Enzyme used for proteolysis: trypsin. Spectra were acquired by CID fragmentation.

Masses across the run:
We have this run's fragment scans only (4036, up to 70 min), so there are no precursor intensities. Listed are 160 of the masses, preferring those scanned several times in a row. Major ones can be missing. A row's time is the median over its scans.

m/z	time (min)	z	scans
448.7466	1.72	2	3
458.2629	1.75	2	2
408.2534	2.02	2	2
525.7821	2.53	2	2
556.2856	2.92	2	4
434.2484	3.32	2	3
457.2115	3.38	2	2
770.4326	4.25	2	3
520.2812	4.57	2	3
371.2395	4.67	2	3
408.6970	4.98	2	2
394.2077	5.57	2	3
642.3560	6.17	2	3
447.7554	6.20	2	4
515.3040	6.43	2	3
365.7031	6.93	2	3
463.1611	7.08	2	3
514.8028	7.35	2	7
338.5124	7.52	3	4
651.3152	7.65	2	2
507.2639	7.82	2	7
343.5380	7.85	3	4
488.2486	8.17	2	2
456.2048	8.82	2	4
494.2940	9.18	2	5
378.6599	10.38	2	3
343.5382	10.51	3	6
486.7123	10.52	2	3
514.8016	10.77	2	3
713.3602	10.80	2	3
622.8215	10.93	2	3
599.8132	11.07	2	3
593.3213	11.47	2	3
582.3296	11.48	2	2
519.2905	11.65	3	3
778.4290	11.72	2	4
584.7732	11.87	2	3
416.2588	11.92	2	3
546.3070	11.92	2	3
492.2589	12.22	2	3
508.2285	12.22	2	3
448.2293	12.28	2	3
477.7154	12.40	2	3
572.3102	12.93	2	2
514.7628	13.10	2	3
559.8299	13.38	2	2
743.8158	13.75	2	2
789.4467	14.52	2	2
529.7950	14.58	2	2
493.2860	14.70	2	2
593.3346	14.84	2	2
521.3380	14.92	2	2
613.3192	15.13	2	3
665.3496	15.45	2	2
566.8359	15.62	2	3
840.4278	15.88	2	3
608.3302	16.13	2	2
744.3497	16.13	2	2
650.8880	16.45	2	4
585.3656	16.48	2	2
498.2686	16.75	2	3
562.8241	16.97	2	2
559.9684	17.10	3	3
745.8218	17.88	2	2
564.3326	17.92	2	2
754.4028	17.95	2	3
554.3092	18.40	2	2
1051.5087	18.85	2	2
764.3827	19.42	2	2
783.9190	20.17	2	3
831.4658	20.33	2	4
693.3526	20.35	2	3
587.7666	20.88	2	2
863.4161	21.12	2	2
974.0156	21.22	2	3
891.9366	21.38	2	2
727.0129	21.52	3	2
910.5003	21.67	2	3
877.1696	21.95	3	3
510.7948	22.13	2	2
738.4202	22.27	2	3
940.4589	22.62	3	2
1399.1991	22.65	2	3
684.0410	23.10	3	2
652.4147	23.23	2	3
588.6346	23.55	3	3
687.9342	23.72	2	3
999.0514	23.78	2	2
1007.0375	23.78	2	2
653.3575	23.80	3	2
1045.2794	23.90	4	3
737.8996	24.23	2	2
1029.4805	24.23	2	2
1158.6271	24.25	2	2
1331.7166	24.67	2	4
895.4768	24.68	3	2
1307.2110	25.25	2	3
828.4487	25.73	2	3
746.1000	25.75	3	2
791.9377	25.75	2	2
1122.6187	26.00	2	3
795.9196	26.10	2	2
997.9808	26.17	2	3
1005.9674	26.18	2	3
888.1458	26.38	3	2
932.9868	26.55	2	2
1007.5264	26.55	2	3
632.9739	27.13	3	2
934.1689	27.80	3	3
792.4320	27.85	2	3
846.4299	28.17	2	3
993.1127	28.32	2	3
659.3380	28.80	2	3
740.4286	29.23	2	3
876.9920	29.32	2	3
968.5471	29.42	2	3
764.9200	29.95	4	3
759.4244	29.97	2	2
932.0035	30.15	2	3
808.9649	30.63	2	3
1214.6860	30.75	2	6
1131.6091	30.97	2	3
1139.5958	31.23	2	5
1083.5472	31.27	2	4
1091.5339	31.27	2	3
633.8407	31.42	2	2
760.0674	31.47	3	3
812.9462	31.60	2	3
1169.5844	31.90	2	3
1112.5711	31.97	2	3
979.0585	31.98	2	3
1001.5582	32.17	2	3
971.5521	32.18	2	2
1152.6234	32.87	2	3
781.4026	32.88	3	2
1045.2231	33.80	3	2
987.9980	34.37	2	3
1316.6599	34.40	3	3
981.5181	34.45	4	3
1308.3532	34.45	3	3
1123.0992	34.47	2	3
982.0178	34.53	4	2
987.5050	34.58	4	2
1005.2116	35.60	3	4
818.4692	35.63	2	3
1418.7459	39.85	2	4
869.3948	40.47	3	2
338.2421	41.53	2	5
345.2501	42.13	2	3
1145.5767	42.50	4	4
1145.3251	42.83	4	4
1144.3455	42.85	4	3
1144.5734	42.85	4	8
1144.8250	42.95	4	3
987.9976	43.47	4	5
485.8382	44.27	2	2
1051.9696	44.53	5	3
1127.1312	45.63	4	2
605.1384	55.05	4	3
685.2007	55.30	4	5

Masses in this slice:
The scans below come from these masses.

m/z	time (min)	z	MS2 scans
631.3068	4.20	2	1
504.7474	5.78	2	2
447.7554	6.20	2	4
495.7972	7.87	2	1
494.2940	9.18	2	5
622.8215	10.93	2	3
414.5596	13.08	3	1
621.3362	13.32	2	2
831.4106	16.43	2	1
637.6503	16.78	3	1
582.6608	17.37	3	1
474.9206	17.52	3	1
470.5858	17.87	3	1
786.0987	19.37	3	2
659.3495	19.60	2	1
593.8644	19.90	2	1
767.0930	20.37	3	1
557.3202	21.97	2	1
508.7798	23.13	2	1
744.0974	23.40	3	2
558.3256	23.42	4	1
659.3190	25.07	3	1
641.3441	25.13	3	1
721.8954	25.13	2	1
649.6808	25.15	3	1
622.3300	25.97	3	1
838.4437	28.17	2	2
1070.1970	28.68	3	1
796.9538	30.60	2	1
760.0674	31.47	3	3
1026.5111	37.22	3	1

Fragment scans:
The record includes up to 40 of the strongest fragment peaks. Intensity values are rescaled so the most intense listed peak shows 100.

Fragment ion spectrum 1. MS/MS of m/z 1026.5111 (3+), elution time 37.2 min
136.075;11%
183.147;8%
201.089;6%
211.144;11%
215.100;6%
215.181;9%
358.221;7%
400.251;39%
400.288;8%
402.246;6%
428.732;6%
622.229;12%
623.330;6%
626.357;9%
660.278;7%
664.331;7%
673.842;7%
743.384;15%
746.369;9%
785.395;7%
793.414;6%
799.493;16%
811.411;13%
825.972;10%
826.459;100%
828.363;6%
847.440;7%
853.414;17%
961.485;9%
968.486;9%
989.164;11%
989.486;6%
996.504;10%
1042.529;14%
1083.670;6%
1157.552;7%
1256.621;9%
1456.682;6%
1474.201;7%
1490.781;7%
Annotation:
- y7, 743.38
- y8^2, 428.73
- y10, 1042.53
- y11, 1157.55
- y12, 1256.62
- y15^2, 785.40
- b2, 211.14
- b8, 968.49
- y26-NH3^2, 1474.20
- a2, 183.15
- imm Y, 136.08
Assignment: IPFSTFQFLYTYIAEVDGEISASHVSR
Confidence: strong, 90%

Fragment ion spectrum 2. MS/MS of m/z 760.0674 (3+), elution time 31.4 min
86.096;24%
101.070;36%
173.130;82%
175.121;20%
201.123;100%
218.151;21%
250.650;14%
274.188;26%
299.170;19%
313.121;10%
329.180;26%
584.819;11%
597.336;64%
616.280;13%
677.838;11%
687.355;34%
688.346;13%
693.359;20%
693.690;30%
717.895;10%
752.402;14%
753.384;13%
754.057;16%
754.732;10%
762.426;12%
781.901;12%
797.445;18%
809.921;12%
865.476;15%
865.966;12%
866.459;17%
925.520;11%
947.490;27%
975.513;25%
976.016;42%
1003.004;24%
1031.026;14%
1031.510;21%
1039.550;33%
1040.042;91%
Annotation:
- y1, 175.12
- y2, 274.19
- y5, 597.34
- y5^2, 299.17
- y7, 797.45
- y8, 925.52
- y12^2, 688.35
- y15^2, 865.48
- y17^2, 975.51
- y18^2, 1039.55
- y18^3, 693.36
- b2, 201.12
- b3, 329.18
- y18-NH3^2, 1031.03
- a2, 173.13
- precursor-H2O^3, 754.06
- imm L/I, 86.10
- imm Q, 101.07
- y18^3 M+1, 693.69
- y17^2 M+1, 976.02
Assignment: TVQGYLIQILADQSLPPEVR plus a potassium ion in place of a proton (+37.956 Da), site not determined
Confidence: weak, 40%

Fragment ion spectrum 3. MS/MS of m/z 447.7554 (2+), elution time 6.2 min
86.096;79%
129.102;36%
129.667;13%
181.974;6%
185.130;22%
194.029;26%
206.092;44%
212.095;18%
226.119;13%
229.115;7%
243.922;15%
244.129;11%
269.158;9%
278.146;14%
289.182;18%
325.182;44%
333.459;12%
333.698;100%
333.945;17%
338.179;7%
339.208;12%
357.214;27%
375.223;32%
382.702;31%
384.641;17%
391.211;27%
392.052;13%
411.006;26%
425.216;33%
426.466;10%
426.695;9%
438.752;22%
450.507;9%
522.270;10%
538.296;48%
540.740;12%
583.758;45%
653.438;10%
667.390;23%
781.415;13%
Annotation:
- y2, 338.18
- y3, 425.22
- y4, 538.30
- y5^2, 333.70
- y6, 781.42
- y6^2, 391.21
- b2, 229.12
- b3, 357.21
- y5-NH3^2, 325.18
- y6-NH3^2, 382.70
- b3-H2O, 339.21
- precursor-H2O^2, 438.75
- int(DK), 244.13
- imm L/I, 86.10
Assignment: LDKLSYR
Confidence: strong, 95%

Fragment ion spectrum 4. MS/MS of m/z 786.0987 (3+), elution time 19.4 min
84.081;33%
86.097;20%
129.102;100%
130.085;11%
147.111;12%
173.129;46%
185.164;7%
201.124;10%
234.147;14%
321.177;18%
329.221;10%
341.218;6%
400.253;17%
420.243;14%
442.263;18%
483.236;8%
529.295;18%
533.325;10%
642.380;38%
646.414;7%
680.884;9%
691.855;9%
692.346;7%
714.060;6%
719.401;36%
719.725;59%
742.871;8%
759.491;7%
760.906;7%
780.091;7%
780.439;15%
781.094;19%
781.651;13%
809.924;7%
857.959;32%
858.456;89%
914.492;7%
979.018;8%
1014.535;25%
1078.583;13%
Annotation:
- y1, 147.11
- y2, 234.15
- y3, 321.18
- y4, 420.24
- y5, 533.33
- y6, 646.41
- y7, 759.49
- y12^2, 680.88
- y13^2, 760.91
- y15^2, 857.96
- y16^2, 914.49
- y17^2, 979.02
- y18^2, 1014.54
- y19^2, 1078.58
- b2, 201.12
- b3, 329.22
- b4, 400.25
- b5, 529.30
- b6, 642.38
- b12^2, 691.86
- y1-H2O, 129.10
- y1-NH3, 130.09
- a2, 173.13
- precursor-H2O^3, 780.09
- int(NLI), 341.22
- int(IKAE), 442.26
- int(PPC[Carbamidomethyl]K), 483.24
- imm K-NH3, 84.08
- imm L/I, 86.10
Assignment: SIKAEIPPC[Carbamidomethyl]KEETNLIIVSSK
Confidence: very strong, 99%

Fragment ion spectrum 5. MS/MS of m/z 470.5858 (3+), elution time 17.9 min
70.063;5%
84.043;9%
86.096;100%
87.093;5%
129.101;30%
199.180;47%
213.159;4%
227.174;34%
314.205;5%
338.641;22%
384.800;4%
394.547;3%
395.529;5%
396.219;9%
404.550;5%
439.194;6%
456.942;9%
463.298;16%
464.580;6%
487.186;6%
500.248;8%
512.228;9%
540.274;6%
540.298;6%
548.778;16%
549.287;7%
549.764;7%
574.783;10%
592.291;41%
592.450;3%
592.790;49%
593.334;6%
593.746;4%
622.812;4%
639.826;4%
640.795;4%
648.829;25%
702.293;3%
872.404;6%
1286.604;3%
Annotation:
- y8^2, 500.25
- y9^2, 548.78
- y10^2, 592.29
- y11^2, 648.83
- b2, 227.17
- b3, 314.21
- y11-H2O^2, 639.83
- a2, 199.18
- precursor-H2O^3, 464.58
- imm P, 70.06
- imm L/I, 86.10
- y10^2 M+1, 592.79
Assignment: LLSPKLDSMSYR
Confidence: strong, 90%

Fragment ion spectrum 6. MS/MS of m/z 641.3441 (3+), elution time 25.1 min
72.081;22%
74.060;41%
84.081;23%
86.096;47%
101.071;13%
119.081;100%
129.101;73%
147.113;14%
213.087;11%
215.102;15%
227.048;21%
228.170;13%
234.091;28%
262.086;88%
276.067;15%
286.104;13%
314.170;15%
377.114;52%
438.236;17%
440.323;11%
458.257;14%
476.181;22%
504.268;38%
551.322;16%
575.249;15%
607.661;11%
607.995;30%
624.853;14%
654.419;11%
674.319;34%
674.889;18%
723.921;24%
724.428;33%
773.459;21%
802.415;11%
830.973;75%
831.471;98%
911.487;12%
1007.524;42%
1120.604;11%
Annotation:
- y1, 147.11
- y1^2, 74.06
- y3, 438.24
- y4, 551.32
- y8, 1007.52
- y8^2, 504.27
- y9, 1120.60
- y10^2, 624.85
- y12^2, 723.92
- y13^2, 773.46
- y14^2, 830.97
- y15^3, 607.66
- b2, 262.09
- b3, 377.11
- b4, 476.18
- b5, 575.25
- b6, 674.32
- b7, 802.42
- b8^2, 458.26
- y1-H2O, 129.10
- a2, 234.09
- int(PD), 213.09
- int(DV), 215.10
- int(VK), 228.17
- int(C[Carbamidomethyl]D), 276.07
- int(DVV), 314.17
- int(VVKL), 440.32
- imm V, 72.08
- imm K-NH3, 84.08
- imm L/I, 86.10
- imm Q, 101.07
- y12^2 M+1, 724.43
- y14^2 M+1, 831.47
Assignment: TC[Carbamidomethyl]DVVVKLPDMILYQK
Confidence: very strong, 99%

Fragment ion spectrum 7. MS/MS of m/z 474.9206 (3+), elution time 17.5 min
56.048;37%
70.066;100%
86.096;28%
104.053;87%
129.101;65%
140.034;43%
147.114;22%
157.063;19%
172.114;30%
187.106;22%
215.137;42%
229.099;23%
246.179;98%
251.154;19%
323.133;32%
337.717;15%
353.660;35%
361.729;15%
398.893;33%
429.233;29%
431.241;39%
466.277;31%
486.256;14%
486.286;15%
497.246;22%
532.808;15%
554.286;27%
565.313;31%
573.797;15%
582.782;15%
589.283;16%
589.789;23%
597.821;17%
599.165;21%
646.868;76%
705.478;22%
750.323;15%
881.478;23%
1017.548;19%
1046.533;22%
Annotation:
- y1, 147.11
- y2, 246.18
- y10^2, 597.82
- b2, 229.10
- b6, 750.32
- b10^2, 589.28
- y1-H2O, 129.10
- imm P, 70.07
- imm L/I, 86.10
- imm M, 104.05
- b10^2 M+1, 589.79
Assignment: MPMKFDAKIDVK
Confidence: strong, 90%

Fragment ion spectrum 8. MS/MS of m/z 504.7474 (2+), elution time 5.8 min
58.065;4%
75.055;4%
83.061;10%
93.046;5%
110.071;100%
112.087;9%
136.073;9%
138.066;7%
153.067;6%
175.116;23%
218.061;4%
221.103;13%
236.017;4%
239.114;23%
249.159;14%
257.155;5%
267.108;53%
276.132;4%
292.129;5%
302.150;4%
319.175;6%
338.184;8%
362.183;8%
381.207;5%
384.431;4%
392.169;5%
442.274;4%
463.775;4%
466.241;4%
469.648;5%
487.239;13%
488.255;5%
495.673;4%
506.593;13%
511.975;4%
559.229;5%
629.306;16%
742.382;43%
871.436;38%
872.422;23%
Annotation:
- y1, 175.12
- y2, 338.18
- y3, 466.24
- y4, 629.31
- y5, 742.38
- y6, 871.44
- b2, 267.11
- b3-H2O, 362.18
- a2, 239.11
- int(YQ), 292.13
- imm H, 110.07
- imm R-NH3, 112.09
- imm Y, 136.07
Assignment: HEIYQYR
Confidence: very strong, 99%

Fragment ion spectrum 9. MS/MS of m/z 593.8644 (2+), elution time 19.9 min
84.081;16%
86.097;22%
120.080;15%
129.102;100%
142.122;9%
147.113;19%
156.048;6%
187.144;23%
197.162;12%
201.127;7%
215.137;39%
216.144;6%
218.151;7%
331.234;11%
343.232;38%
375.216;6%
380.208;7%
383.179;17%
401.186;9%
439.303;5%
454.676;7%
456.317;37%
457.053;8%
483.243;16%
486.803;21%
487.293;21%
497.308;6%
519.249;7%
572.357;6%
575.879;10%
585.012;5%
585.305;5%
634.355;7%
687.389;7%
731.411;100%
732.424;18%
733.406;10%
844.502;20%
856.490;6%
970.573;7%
Annotation:
- y1, 147.11
- y2, 218.15
- y3, 331.23
- y6, 634.36
- y7, 731.41
- y8, 844.50
- y9^2, 486.80
- b2, 215.14
- b3, 343.23
- b4, 456.32
- b8, 856.49
- y1-H2O, 129.10
- y2-NH3, 201.13
- a2, 187.14
- int(PAMT), 401.19
- int(PAMTIA), 585.31
- imm K-NH3, 84.08
- imm L/I, 86.10
Assignment: TLKIPAMTIAK
Confidence: very strong, 99%

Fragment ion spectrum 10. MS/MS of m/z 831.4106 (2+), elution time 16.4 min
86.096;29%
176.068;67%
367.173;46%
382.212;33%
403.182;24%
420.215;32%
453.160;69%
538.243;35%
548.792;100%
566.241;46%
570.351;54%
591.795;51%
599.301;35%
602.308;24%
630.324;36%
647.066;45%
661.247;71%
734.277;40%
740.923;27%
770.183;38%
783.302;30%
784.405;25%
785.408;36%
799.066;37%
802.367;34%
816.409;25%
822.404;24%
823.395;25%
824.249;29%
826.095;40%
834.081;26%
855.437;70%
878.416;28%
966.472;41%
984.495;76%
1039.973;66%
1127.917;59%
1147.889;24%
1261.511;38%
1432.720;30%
Annotation:
- y7, 784.41
- y8, 855.44
- y10^2, 548.79
- y11^2, 630.32
- b4, 403.18
- b5, 566.24
- b8, 878.42
- y9-NH3, 966.47
- a5, 538.24
- precursor-H2O^2, 822.40
- int(DSSY), 453.16
- imm L/I, 86.10
Assignment: LDSSYLQATNHLSGR
Confidence: strong, 90%

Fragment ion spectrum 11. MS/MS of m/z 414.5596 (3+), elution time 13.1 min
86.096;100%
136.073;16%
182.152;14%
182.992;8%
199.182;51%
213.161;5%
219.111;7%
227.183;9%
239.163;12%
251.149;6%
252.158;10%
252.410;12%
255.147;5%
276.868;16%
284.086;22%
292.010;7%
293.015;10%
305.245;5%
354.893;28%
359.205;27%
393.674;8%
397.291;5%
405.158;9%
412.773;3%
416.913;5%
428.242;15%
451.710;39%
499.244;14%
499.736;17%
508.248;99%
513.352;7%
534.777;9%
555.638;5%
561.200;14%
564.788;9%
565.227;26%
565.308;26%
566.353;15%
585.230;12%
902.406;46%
Annotation:
- y3, 359.21
- y7, 902.41
- y7^2, 451.71
- y8^2, 508.25
- y9^2, 564.79
- b4^2, 239.16
- y2-NH3, 255.15
- y8-H2O^2, 499.24
- y8-NH3^2, 499.74
- a2, 199.18
- int(IH), 251.15
- imm L/I, 86.10
- imm Y, 136.07
Assignment: IIIHENYSPR
Confidence: very strong, 98%

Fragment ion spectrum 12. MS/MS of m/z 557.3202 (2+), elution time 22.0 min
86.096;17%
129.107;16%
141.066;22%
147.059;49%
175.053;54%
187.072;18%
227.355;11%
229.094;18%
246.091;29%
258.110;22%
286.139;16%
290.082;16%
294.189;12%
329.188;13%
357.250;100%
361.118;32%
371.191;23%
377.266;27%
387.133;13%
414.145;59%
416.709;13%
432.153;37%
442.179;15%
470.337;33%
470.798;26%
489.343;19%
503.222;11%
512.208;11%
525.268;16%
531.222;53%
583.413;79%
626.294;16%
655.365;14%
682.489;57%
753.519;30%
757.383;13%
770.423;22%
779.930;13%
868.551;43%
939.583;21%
Annotation:
- y3, 357.25
- y4, 470.34
- y5, 583.41
- b5, 531.22
- b7, 757.38
- b6-H2O, 626.29
- imm L/I, 86.10
Assignment: GQM[Oxidation]TPLLLPK
Confidence: moderate, 80%

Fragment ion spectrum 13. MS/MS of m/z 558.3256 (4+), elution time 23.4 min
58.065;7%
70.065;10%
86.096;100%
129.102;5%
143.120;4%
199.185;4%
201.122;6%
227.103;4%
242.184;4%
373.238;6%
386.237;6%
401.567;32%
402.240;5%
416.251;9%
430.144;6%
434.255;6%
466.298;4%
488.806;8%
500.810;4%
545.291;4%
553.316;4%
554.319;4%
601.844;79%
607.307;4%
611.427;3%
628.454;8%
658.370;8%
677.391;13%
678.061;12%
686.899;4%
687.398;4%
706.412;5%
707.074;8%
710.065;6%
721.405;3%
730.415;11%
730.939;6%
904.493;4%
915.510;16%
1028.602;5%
Annotation:
- y5, 628.45
- y8^2, 488.81
- y9^2, 553.32
- y10^2, 601.84
- y10^3, 401.57
- y12^2, 686.90
- y13^2, 730.42
- y18^3, 677.39
- y19^3, 706.41
- b2, 201.12
- b4, 416.25
- b6, 658.37
- b7^2, 386.24
- b9, 915.51
- b10, 1028.60
- y5-NH3, 611.43
- y13-H2O^2, 721.41
- b11-H2O^2, 554.32
- int(PE), 227.10
- int(KL), 242.18
- imm P, 70.07
- imm L/I, 86.10
- y12^2 M+1, 687.40
Assignment: LSSKLEISGLPENAYLLKVR
Confidence: very strong, 99%

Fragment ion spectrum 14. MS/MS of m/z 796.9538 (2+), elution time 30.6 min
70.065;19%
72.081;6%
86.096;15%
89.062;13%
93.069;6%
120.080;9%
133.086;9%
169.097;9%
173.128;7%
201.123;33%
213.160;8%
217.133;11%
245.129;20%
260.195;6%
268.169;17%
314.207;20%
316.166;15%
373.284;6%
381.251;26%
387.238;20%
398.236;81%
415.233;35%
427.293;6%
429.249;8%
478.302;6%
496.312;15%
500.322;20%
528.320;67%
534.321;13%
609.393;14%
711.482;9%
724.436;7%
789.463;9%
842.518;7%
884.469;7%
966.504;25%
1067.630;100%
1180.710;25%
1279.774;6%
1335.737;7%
Annotation:
- y8, 966.50
- b2, 201.12
- b3, 314.21
- b5-H2O, 496.31
- b6-H2O, 609.39
- a2, 173.13
- int(PAF), 316.17
- int(IVTI), 427.29
- int(IPAF), 429.25
- imm P, 70.07
- imm V, 72.08
- imm L/I, 86.10
- imm F, 120.08
Assignment: TVIVTIPAFEFSLR
Confidence: weak, 60%

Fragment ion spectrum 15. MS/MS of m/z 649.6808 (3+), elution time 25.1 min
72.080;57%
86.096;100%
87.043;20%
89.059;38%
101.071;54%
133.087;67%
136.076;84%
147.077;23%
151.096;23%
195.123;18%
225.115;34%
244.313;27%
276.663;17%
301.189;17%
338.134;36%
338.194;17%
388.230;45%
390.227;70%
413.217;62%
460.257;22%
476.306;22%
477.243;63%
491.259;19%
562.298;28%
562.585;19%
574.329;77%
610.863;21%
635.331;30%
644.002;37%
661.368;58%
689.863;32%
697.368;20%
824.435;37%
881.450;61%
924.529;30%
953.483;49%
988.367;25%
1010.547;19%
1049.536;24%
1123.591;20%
Annotation:
- y3, 388.23
- y5, 574.33
- y6, 661.37
- y7, 824.44
- y8, 881.45
- b9, 953.48
- b11, 1123.59
- b10-NH3, 1049.54
- precursor-NH3^3, 644.00
- int(YSS), 338.13
- imm V, 72.08
- imm L/I, 86.10
- imm Q, 101.07
- imm Y, 136.08
Assignment: NPVLQQVACLGYSSVVNR
Confidence: strong, 90%

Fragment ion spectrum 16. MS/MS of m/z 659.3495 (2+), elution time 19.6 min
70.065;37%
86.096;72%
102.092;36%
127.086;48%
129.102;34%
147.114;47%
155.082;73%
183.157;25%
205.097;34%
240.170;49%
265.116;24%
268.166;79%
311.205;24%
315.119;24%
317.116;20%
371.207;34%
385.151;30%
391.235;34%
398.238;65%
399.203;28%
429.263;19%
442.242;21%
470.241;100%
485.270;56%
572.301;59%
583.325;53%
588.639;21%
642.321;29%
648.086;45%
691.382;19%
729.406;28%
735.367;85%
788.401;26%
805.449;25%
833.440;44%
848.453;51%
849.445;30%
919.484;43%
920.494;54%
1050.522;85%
Annotation:
- y1, 147.11
- y4, 398.24
- y5, 485.27
- y6, 572.30
- y7, 735.37
- y8, 848.45
- y9, 919.48
- y10, 1050.52
- b2, 155.08
- b3, 268.17
- b4, 399.20
- b5, 470.24
- b6, 583.33
- y1-H2O, 129.10
- a2, 127.09
- a3, 240.17
- a4, 371.21
- imm P, 70.07
- imm L/I, 86.10
Assignment: GPIMALYSSPGPK
Confidence: very strong, 99%

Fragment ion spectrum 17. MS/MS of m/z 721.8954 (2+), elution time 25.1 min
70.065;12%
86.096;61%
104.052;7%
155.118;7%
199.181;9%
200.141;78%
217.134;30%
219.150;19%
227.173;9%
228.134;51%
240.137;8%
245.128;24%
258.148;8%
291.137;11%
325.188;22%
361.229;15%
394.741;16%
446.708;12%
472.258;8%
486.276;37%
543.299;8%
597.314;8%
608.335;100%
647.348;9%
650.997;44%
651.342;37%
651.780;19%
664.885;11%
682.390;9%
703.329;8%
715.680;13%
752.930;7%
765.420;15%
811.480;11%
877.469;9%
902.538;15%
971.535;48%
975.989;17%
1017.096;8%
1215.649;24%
Annotation:
- y5, 647.35
- y8, 971.54
- y8^2, 486.28
- y10, 1215.65
- y10^2, 608.34
- y11^2, 664.89
- b2, 228.13
- b3, 325.19
- b4, 472.26
- b6, 682.39
- a2, 200.14
- int(PF-CO), 217.13
- int(PF), 245.13
- imm P, 70.07
- imm L/I, 86.10
Assignment: NLPFPLNC[Carbamidomethyl]QLVK
Confidence: very strong, 99%

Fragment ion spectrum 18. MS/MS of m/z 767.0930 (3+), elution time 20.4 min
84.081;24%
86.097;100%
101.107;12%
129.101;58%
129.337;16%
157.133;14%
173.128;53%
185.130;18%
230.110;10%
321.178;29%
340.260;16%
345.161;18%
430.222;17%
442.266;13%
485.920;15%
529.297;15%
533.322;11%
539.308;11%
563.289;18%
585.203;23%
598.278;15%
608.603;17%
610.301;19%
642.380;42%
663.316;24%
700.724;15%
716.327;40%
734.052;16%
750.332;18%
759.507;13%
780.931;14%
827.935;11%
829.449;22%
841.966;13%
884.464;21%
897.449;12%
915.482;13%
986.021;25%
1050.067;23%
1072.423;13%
Compared with scan 4, this peptide measures about 57.02 Da lighter. Shared peaks include that scan's b5, b6, y3, y5 and y7. Shifted by that mass, divided by the ion's charge: scan 4's y15^2 to 829.45, y18^2 to 986.02, y19^2 to 1050.07.
Annotation:
- y3, 321.18
- y5, 533.32
- y7, 759.51
- y14^2, 780.93
- y15^2, 829.45
- y18^2, 986.02
- y19^2, 1050.07
- b5, 529.30
- b6, 642.38
- y1-H2O, 129.10
- a2, 173.13
- int(LII), 340.26
- int(IKAE), 442.27
- imm K-NH3, 84.08
- imm L/I, 86.10
- imm K, 101.11
Assignment: SIKAEIPPCKEETNLIIVSSK
Confidence: strong, 90%

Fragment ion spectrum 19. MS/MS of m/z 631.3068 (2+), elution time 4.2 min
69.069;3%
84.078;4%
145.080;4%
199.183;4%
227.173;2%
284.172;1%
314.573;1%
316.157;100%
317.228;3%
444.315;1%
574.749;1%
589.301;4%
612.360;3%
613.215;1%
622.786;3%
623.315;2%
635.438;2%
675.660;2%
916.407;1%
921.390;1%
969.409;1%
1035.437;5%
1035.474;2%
Annotation:
- y5, 589.30
- y9, 1035.44
- b2, 227.17
- b9-NH3, 969.41
- a2, 199.18
- precursor-NH3^2, 622.79
Assignment: ILDDTDNQATR
Confidence: weak, 60%

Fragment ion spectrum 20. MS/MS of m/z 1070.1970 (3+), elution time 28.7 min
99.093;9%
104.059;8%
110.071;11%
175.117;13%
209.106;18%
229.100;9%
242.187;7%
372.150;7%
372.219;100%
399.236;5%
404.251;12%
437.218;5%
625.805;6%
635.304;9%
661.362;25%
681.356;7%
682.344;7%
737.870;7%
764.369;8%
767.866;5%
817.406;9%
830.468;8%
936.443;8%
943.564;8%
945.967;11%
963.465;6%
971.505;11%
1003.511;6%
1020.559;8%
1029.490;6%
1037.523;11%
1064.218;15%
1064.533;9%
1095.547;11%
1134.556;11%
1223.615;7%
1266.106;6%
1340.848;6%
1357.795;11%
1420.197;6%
Annotation:
- y1, 175.12
- y5, 661.36
- y7, 971.51
- y8, 1134.56
- b4, 437.22
- b7, 764.37
- b15^2, 817.41
- b17^2, 945.97
- y17-NH3^2, 1037.52
- b9-H2O, 1003.51
- b19-NH3^2, 1029.49
- b22-NH3^2, 1266.11
- precursor-NH3^3, 1064.53
- imm H, 110.07
Assignment: EGIHAQQKEPMIGVN[Deamidated]QELAYFYPELFR
Confidence: weak, 45%
Other contenders: EGIHAQQ[Deamidated]KEPMIGVNQELAYFYPELFR [very weak, 10%]; EGIHAQ[Deamidated]QKEPMIGVNQELAYFYPELFR [very weak, 10%]
The fragments leave the site open.

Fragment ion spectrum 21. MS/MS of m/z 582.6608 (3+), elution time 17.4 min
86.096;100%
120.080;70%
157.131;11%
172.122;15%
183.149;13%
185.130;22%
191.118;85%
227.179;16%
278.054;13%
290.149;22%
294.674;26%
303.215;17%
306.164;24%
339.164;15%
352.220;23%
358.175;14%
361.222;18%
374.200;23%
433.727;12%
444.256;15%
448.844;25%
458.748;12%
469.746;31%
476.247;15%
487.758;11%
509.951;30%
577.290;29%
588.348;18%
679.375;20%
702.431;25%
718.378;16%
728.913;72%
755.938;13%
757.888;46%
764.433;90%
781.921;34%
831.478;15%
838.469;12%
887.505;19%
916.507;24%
Annotation:
- y2, 303.22
- y5, 588.35
- y5^2, 294.67
- y8, 887.51
- y8^2, 444.26
- y12^2, 679.38
- y13^2, 728.91
- y14^2, 764.43
- b3, 290.15
- b5, 476.25
- b9, 916.51
- b9^2, 458.75
- a2, 191.12
- imm L/I, 86.10
- imm F, 120.08
Assignment: AFAVSRNIGELGVEKR
Confidence: very strong, 99%

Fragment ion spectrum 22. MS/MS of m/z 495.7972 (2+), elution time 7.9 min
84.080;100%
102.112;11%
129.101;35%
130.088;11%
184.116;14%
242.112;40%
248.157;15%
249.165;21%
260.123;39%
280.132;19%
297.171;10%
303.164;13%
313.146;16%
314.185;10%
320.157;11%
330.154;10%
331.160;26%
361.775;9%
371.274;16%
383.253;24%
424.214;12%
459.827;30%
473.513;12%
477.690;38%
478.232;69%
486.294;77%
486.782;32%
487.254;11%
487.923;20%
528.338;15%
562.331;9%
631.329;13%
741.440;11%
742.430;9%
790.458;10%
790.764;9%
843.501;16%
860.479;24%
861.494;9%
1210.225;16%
Annotation:
- y2, 248.16
- y5, 562.33
- y8, 860.48
- b3, 314.19
- y1-H2O, 129.10
- y1-NH3, 130.09
- imm K-NH3, 84.08
Assignment: KQGLQVSTK via the M+2 peak
Confidence: weak, 50%

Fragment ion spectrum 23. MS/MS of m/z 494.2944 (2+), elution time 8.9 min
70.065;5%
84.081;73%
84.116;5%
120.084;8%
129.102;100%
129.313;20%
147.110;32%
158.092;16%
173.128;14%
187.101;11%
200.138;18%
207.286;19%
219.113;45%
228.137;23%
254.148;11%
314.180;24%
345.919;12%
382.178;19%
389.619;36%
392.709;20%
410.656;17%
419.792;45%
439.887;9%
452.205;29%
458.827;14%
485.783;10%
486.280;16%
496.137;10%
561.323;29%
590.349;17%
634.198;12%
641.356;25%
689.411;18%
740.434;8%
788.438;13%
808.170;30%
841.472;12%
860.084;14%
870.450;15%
Annotation:
- y1, 147.11
- y5, 561.32
- y7, 788.44
- b2, 200.14
- b3, 314.18
- b6, 641.36
- b7, 740.43
- b8, 841.47
- y1-H2O, 129.10
- precursor-NH3^2, 485.78
- imm K-NH3, 84.08
Assignment: KANLVDVTK
Confidence: very strong, 99%

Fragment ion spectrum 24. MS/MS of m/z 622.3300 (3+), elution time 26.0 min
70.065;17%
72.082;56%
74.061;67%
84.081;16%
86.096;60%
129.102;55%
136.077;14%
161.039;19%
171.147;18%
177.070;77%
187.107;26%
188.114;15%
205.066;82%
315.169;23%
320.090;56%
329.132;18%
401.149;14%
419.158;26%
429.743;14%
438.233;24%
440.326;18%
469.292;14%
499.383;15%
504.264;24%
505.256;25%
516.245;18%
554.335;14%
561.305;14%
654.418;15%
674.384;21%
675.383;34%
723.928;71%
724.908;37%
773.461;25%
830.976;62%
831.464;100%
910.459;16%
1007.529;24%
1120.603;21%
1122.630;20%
Relative to scan 6, this peptide measures about 57.04 Da lighter. Shared peaks include that scan's y1^2, y3, y8, y8^2, y9, y12^2, y13^2 and y14^2. Shifted by that mass, divided by the ion's charge: scan 6's b8^2 to 429.74.
Annotation:
- y1^2, 74.06
- y3, 438.23
- y7, 910.46
- y8, 1007.53
- y8^2, 504.26
- y9, 1120.60
- y11^2, 674.38
- y12^2, 723.93
- y13^2, 773.46
- y14^2, 830.98
- b2, 205.07
- b3, 320.09
- b4, 419.16
- b8^2, 429.74
- y1-H2O, 129.10
- b4-H2O, 401.15
- a2, 177.07
- int(VVKL), 440.33
- imm P, 70.07
- imm V, 72.08
- imm K-NH3, 84.08
- imm L/I, 86.10
- imm Y, 136.08
Assignment: TCDVVVKLPDMILYQK
Confidence: strong, 90%

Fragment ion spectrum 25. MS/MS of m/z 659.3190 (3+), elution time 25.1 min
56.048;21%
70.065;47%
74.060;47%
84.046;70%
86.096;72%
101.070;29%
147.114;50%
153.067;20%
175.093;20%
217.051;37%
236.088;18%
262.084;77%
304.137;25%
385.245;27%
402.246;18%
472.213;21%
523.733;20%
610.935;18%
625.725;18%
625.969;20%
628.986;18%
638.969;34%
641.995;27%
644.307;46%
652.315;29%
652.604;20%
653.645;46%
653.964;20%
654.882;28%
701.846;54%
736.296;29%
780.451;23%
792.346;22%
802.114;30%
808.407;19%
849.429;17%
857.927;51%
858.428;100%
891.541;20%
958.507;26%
Annotation: none
Assignment: no peptide assigned

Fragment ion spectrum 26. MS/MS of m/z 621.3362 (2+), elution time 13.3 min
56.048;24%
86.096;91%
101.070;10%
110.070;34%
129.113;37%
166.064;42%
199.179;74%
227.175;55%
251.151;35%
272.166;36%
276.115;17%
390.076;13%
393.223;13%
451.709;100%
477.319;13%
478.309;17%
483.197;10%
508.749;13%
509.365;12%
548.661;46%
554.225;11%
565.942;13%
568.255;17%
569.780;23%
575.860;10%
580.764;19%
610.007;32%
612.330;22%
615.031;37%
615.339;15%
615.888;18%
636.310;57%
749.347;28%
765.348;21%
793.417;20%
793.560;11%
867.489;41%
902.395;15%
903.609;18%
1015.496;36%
Annotation:
- y5, 636.31
- y6, 765.35
- y7^2, 451.71
- y8, 1015.50
- b2, 227.18
- b4, 477.32
- a2, 199.18
- precursor-H2O^2, 612.33
- int(IH), 251.15
- imm L/I, 86.10
- imm H, 110.07
- imm R, 129.11
Assignment: IIIHENYSPR
Confidence: strong, 90%

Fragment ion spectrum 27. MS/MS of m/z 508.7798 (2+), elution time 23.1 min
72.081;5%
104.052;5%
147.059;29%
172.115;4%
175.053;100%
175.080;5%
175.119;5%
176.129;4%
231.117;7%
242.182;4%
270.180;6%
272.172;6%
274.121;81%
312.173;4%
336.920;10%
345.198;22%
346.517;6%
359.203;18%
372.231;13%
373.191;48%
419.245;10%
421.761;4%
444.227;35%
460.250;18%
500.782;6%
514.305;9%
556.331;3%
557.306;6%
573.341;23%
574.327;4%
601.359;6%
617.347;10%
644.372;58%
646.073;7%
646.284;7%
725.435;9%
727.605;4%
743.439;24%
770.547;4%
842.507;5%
Annotation:
- y1, 175.12
- y4, 460.25
- y5, 573.34
- y7, 743.44
- b2, 274.12
- b4, 444.23
- b5, 557.31
- y7-H2O, 725.44
Assignment: IC[Carbamidomethyl]GILPSTR
Confidence: strong, 95%

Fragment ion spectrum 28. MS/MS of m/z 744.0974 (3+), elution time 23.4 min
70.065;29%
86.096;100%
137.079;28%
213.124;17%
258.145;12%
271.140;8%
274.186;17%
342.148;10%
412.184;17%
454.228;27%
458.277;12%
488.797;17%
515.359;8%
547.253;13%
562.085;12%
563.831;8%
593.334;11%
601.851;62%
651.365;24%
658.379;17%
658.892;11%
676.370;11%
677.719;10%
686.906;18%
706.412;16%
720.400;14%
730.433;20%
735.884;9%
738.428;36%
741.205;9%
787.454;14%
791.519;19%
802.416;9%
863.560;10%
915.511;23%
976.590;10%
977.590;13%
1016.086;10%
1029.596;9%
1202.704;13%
Same neutral mass as scan 13, at another charge and at about the same time. Shared peaks include scan 13's b6, b9, y8^2, y10^2 and y12^2.
Annotation:
- y2, 274.19
- y4, 515.36
- y6, 791.52
- y8, 976.59
- y8^2, 488.80
- y10, 1202.70
- y10^2, 601.85
- y12^2, 686.91
- b6, 658.38
- b9, 915.51
- b14^2, 720.40
- y10-NH3^2, 593.33
- b13-NH3^2, 676.37
- precursor-NH3^3, 738.43
- int(ISG), 258.15
- int(PENA), 412.18
- int(LPEN), 454.23
- imm P, 70.07
- imm L/I, 86.10
Assignment: LSSKLEISGLPENAYLLKVR
Confidence: strong, 90%

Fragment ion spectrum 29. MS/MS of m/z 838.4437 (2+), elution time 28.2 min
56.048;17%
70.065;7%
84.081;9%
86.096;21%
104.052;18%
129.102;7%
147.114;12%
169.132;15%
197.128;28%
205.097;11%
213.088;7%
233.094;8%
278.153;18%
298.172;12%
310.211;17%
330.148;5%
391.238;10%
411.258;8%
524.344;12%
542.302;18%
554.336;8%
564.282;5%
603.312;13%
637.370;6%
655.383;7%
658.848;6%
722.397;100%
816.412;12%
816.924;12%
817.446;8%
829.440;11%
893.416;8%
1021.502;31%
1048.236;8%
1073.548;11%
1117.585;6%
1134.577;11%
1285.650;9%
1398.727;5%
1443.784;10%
Annotation:
- y1, 147.11
- y2, 278.15
- y3, 391.24
- y5, 603.31
- y9, 1021.50
- y10, 1134.58
- y13, 1443.78
- y13^2, 722.40
- b2, 233.09
- b3, 330.15
- b5, 542.30
- b6, 655.38
- b10, 1073.55
- b12, 1285.65
- b13, 1398.73
- y1-H2O, 129.10
- b6-H2O, 637.37
- a2, 205.10
- precursor-H2O^2, 829.44
- int(PV-CO), 169.13
- int(PV), 197.13
- int(PD), 213.09
- int(PVL), 310.21
- int(TPVL), 411.26
- imm P, 70.07
- imm K-NH3, 84.08
- imm L/I, 86.10
- imm M, 104.05
Assignment: MTPVLLPEAVPDIMK and a sodium ion in place of a proton (+21.982 Da), position not fixed by the fragments
Confidence: strong, 90%

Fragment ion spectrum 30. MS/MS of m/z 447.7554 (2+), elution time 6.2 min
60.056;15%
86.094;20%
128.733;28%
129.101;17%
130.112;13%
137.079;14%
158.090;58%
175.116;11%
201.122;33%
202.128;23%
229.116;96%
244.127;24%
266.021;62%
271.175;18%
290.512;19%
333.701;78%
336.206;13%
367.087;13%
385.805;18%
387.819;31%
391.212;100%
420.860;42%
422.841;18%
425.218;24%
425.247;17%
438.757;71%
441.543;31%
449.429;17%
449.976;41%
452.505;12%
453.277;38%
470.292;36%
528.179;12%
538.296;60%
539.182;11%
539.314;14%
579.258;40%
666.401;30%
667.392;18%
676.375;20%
Same precursor as scan 3 and at about the same time. Recurring here: scan 3's b2, y3, y4, y5^2 and y6^2.
Annotation:
- y1, 175.12
- y3, 425.22
- y4, 538.30
- y5, 666.40
- y5^2, 333.70
- y6^2, 391.21
- b2, 229.12
- b4, 470.29
- y1-NH3, 158.09
- b4-NH3, 453.28
- b5-H2O, 539.31
- a2, 201.12
- precursor-H2O^2, 438.76
- int(DK), 244.13
- imm L/I, 86.09
Assignment: LDKLSYR
Confidence: strong, 95%

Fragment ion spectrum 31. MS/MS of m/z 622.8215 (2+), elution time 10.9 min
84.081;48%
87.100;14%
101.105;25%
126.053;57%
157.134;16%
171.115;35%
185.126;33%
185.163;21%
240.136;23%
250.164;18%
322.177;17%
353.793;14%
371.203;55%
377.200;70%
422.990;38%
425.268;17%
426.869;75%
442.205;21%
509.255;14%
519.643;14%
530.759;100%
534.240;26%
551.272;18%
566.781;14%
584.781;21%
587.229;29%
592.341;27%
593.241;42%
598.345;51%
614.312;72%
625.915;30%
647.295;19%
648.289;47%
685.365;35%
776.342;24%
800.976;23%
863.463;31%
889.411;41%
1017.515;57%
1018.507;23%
Annotation:
- y5, 647.30
- y6, 776.34
- y7, 889.41
- y8, 1017.52
- y8^2, 509.26
- b5, 598.35
- precursor-NH3^2, 614.31
- imm K-NH3, 84.08
Assignment: NLKIETNPC[Carbamidomethyl]R
Confidence: strong, 90%

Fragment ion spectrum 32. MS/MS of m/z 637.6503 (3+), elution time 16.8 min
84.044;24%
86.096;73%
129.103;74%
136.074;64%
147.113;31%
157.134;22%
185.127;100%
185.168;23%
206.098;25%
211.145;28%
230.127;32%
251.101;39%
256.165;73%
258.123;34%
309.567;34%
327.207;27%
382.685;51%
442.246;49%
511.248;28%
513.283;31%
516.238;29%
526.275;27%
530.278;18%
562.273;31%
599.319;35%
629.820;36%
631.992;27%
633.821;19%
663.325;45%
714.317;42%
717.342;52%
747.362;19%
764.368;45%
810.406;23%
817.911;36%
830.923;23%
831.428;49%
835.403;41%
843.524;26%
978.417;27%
Annotation:
- y5, 714.32
- y7, 978.42
- y11^2, 717.34
- y13^2, 830.92
- b2, 251.10
- b10^2, 599.32
- imm L/I, 86.10
- imm Y, 136.07
Assignment: YSKVIRADTYFDNYR
Confidence: strong, 90%

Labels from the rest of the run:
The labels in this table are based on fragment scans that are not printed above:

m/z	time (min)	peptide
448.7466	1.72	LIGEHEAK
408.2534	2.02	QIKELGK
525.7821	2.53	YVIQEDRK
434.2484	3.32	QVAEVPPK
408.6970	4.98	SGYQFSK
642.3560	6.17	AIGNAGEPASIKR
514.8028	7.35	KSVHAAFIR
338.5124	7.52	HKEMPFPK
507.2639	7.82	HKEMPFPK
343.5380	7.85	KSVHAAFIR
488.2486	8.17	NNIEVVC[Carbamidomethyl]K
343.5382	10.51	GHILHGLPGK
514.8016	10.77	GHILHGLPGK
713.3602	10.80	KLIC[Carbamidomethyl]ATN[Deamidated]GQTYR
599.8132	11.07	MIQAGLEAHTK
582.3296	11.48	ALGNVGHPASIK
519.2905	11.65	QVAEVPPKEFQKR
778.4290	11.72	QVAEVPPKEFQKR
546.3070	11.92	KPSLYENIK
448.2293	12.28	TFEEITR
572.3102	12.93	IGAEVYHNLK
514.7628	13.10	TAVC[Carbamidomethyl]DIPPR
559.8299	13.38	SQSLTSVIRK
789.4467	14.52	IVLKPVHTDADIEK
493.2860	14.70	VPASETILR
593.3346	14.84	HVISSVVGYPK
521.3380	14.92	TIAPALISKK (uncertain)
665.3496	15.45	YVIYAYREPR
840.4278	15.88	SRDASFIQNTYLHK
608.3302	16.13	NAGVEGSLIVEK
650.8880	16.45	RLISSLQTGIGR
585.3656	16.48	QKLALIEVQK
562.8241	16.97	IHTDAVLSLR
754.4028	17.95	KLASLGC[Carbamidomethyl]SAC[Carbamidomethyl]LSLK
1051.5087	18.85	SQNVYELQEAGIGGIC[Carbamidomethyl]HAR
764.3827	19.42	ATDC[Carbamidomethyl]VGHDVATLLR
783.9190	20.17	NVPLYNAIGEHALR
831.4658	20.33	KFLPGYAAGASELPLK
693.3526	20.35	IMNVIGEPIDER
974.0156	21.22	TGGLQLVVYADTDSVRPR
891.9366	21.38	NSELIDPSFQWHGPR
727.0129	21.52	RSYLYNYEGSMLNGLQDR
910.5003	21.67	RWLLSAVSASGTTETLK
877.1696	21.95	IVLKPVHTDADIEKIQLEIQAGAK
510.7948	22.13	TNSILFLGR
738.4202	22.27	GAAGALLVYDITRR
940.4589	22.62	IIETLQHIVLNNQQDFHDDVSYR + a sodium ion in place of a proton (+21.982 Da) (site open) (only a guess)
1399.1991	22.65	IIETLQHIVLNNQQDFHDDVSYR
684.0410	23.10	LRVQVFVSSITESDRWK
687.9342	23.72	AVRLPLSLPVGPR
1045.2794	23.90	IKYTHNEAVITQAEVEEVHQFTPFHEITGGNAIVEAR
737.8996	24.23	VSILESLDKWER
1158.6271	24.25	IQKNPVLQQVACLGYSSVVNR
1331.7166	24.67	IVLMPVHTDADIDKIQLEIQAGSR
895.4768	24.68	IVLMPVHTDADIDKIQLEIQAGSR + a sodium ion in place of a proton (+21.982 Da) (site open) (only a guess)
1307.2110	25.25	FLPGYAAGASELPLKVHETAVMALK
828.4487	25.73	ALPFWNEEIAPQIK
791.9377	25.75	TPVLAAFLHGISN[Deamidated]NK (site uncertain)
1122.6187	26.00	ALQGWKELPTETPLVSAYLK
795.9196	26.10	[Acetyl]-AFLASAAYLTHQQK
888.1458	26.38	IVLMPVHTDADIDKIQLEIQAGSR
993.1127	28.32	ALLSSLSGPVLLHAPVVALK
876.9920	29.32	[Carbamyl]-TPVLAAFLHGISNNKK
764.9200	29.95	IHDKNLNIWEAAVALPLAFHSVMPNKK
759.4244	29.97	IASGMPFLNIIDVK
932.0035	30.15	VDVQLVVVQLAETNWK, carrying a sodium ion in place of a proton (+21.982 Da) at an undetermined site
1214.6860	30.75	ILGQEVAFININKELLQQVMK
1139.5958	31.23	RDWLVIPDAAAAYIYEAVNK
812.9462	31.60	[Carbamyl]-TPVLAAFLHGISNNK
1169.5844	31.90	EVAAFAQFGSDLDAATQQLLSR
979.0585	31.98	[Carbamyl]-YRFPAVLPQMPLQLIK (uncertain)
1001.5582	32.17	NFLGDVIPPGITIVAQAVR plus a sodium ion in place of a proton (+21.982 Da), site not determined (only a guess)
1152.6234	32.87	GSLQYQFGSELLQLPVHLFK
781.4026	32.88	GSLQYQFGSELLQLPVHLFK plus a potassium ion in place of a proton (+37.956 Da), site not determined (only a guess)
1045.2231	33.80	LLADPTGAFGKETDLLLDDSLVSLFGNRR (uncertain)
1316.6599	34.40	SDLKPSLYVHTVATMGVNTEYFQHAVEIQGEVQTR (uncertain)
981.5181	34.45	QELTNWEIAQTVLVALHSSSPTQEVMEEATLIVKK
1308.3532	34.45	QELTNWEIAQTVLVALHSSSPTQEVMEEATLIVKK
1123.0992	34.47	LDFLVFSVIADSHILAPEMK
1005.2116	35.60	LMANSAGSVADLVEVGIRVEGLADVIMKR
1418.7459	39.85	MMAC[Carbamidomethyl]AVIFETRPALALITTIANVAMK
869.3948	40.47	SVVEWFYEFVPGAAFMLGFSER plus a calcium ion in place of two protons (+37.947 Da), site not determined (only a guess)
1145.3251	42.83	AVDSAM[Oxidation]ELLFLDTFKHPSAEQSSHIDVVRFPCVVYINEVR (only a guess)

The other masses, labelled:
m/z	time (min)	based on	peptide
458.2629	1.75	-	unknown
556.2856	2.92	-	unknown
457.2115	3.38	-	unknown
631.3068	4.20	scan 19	ILDDTDNQATR (uncertain)
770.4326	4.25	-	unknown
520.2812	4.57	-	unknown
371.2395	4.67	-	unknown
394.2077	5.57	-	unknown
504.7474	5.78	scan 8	HEIYQYR
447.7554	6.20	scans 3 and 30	LDKLSYR
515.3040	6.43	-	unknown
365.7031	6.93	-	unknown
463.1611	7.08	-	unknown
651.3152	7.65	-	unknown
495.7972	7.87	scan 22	KQGLQVSTK via the M+2 peak (only a guess)
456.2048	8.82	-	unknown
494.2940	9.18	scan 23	KANLVDVTK
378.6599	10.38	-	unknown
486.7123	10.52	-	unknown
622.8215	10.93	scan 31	NLKIETNPC[Carbamidomethyl]R
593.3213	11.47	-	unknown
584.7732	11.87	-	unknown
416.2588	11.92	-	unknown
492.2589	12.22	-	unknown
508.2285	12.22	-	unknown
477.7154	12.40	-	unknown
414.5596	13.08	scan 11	IIIHENYSPR
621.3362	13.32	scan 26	IIIHENYSPR
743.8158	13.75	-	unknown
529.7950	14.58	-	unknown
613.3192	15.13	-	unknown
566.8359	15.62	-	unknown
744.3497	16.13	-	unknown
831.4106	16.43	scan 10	LDSSYLQATNHLSGR
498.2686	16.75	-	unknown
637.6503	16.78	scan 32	YSKVIRADTYFDNYR
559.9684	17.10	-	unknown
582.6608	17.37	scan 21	AFAVSRNIGELGVEKR
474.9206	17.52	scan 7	MPMKFDAKIDVK
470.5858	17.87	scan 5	LLSPKLDSMSYR
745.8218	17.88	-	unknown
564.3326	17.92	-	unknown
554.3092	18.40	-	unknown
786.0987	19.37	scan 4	SIKAEIPPC[Carbamidomethyl]KEETNLIIVSSK
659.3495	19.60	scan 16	GPIMALYSSPGPK
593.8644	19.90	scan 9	TLKIPAMTIAK
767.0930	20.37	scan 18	SIKAEIPPCKEETNLIIVSSK
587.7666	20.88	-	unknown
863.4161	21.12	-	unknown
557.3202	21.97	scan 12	GQM[Oxidation]TPLLLPK (uncertain)
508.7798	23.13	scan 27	IC[Carbamidomethyl]GILPSTR
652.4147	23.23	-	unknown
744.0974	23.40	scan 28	LSSKLEISGLPENAYLLKVR
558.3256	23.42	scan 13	LSSKLEISGLPENAYLLKVR
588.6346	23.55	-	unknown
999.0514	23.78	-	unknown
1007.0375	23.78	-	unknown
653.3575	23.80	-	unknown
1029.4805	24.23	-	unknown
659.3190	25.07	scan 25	unknown
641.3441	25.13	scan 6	TC[Carbamidomethyl]DVVVKLPDMILYQK
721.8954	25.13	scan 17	NLPFPLNC[Carbamidomethyl]QLVK
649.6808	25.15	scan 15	NPVLQQVACLGYSSVVNR
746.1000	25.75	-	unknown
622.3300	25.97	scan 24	TCDVVVKLPDMILYQK
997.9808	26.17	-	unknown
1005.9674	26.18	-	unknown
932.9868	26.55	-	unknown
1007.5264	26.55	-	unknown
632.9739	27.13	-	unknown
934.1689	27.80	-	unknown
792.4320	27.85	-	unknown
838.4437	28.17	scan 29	MTPVLLPEAVPDIMK plus a sodium ion in place of a proton (+21.982 Da), site not determined
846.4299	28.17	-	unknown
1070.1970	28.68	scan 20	EGIHAQQKEPMIGVN[Deamidated]QELAYFYPELFR (only a guess)
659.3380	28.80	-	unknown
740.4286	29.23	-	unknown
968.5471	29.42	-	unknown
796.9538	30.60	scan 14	TVIVTIPAFEFSLR (uncertain)
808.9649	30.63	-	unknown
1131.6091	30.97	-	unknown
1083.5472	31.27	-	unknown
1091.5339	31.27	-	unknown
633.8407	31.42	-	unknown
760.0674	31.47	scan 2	TVQGYLIQILADQSLPPEVR, carrying a potassium ion in place of a proton (+37.956 Da) at an undetermined site (only a guess)
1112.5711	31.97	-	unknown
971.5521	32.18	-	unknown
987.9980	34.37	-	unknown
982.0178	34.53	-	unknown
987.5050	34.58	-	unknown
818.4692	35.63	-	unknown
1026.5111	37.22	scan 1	IPFSTFQFLYTYIAEVDGEISASHVSR
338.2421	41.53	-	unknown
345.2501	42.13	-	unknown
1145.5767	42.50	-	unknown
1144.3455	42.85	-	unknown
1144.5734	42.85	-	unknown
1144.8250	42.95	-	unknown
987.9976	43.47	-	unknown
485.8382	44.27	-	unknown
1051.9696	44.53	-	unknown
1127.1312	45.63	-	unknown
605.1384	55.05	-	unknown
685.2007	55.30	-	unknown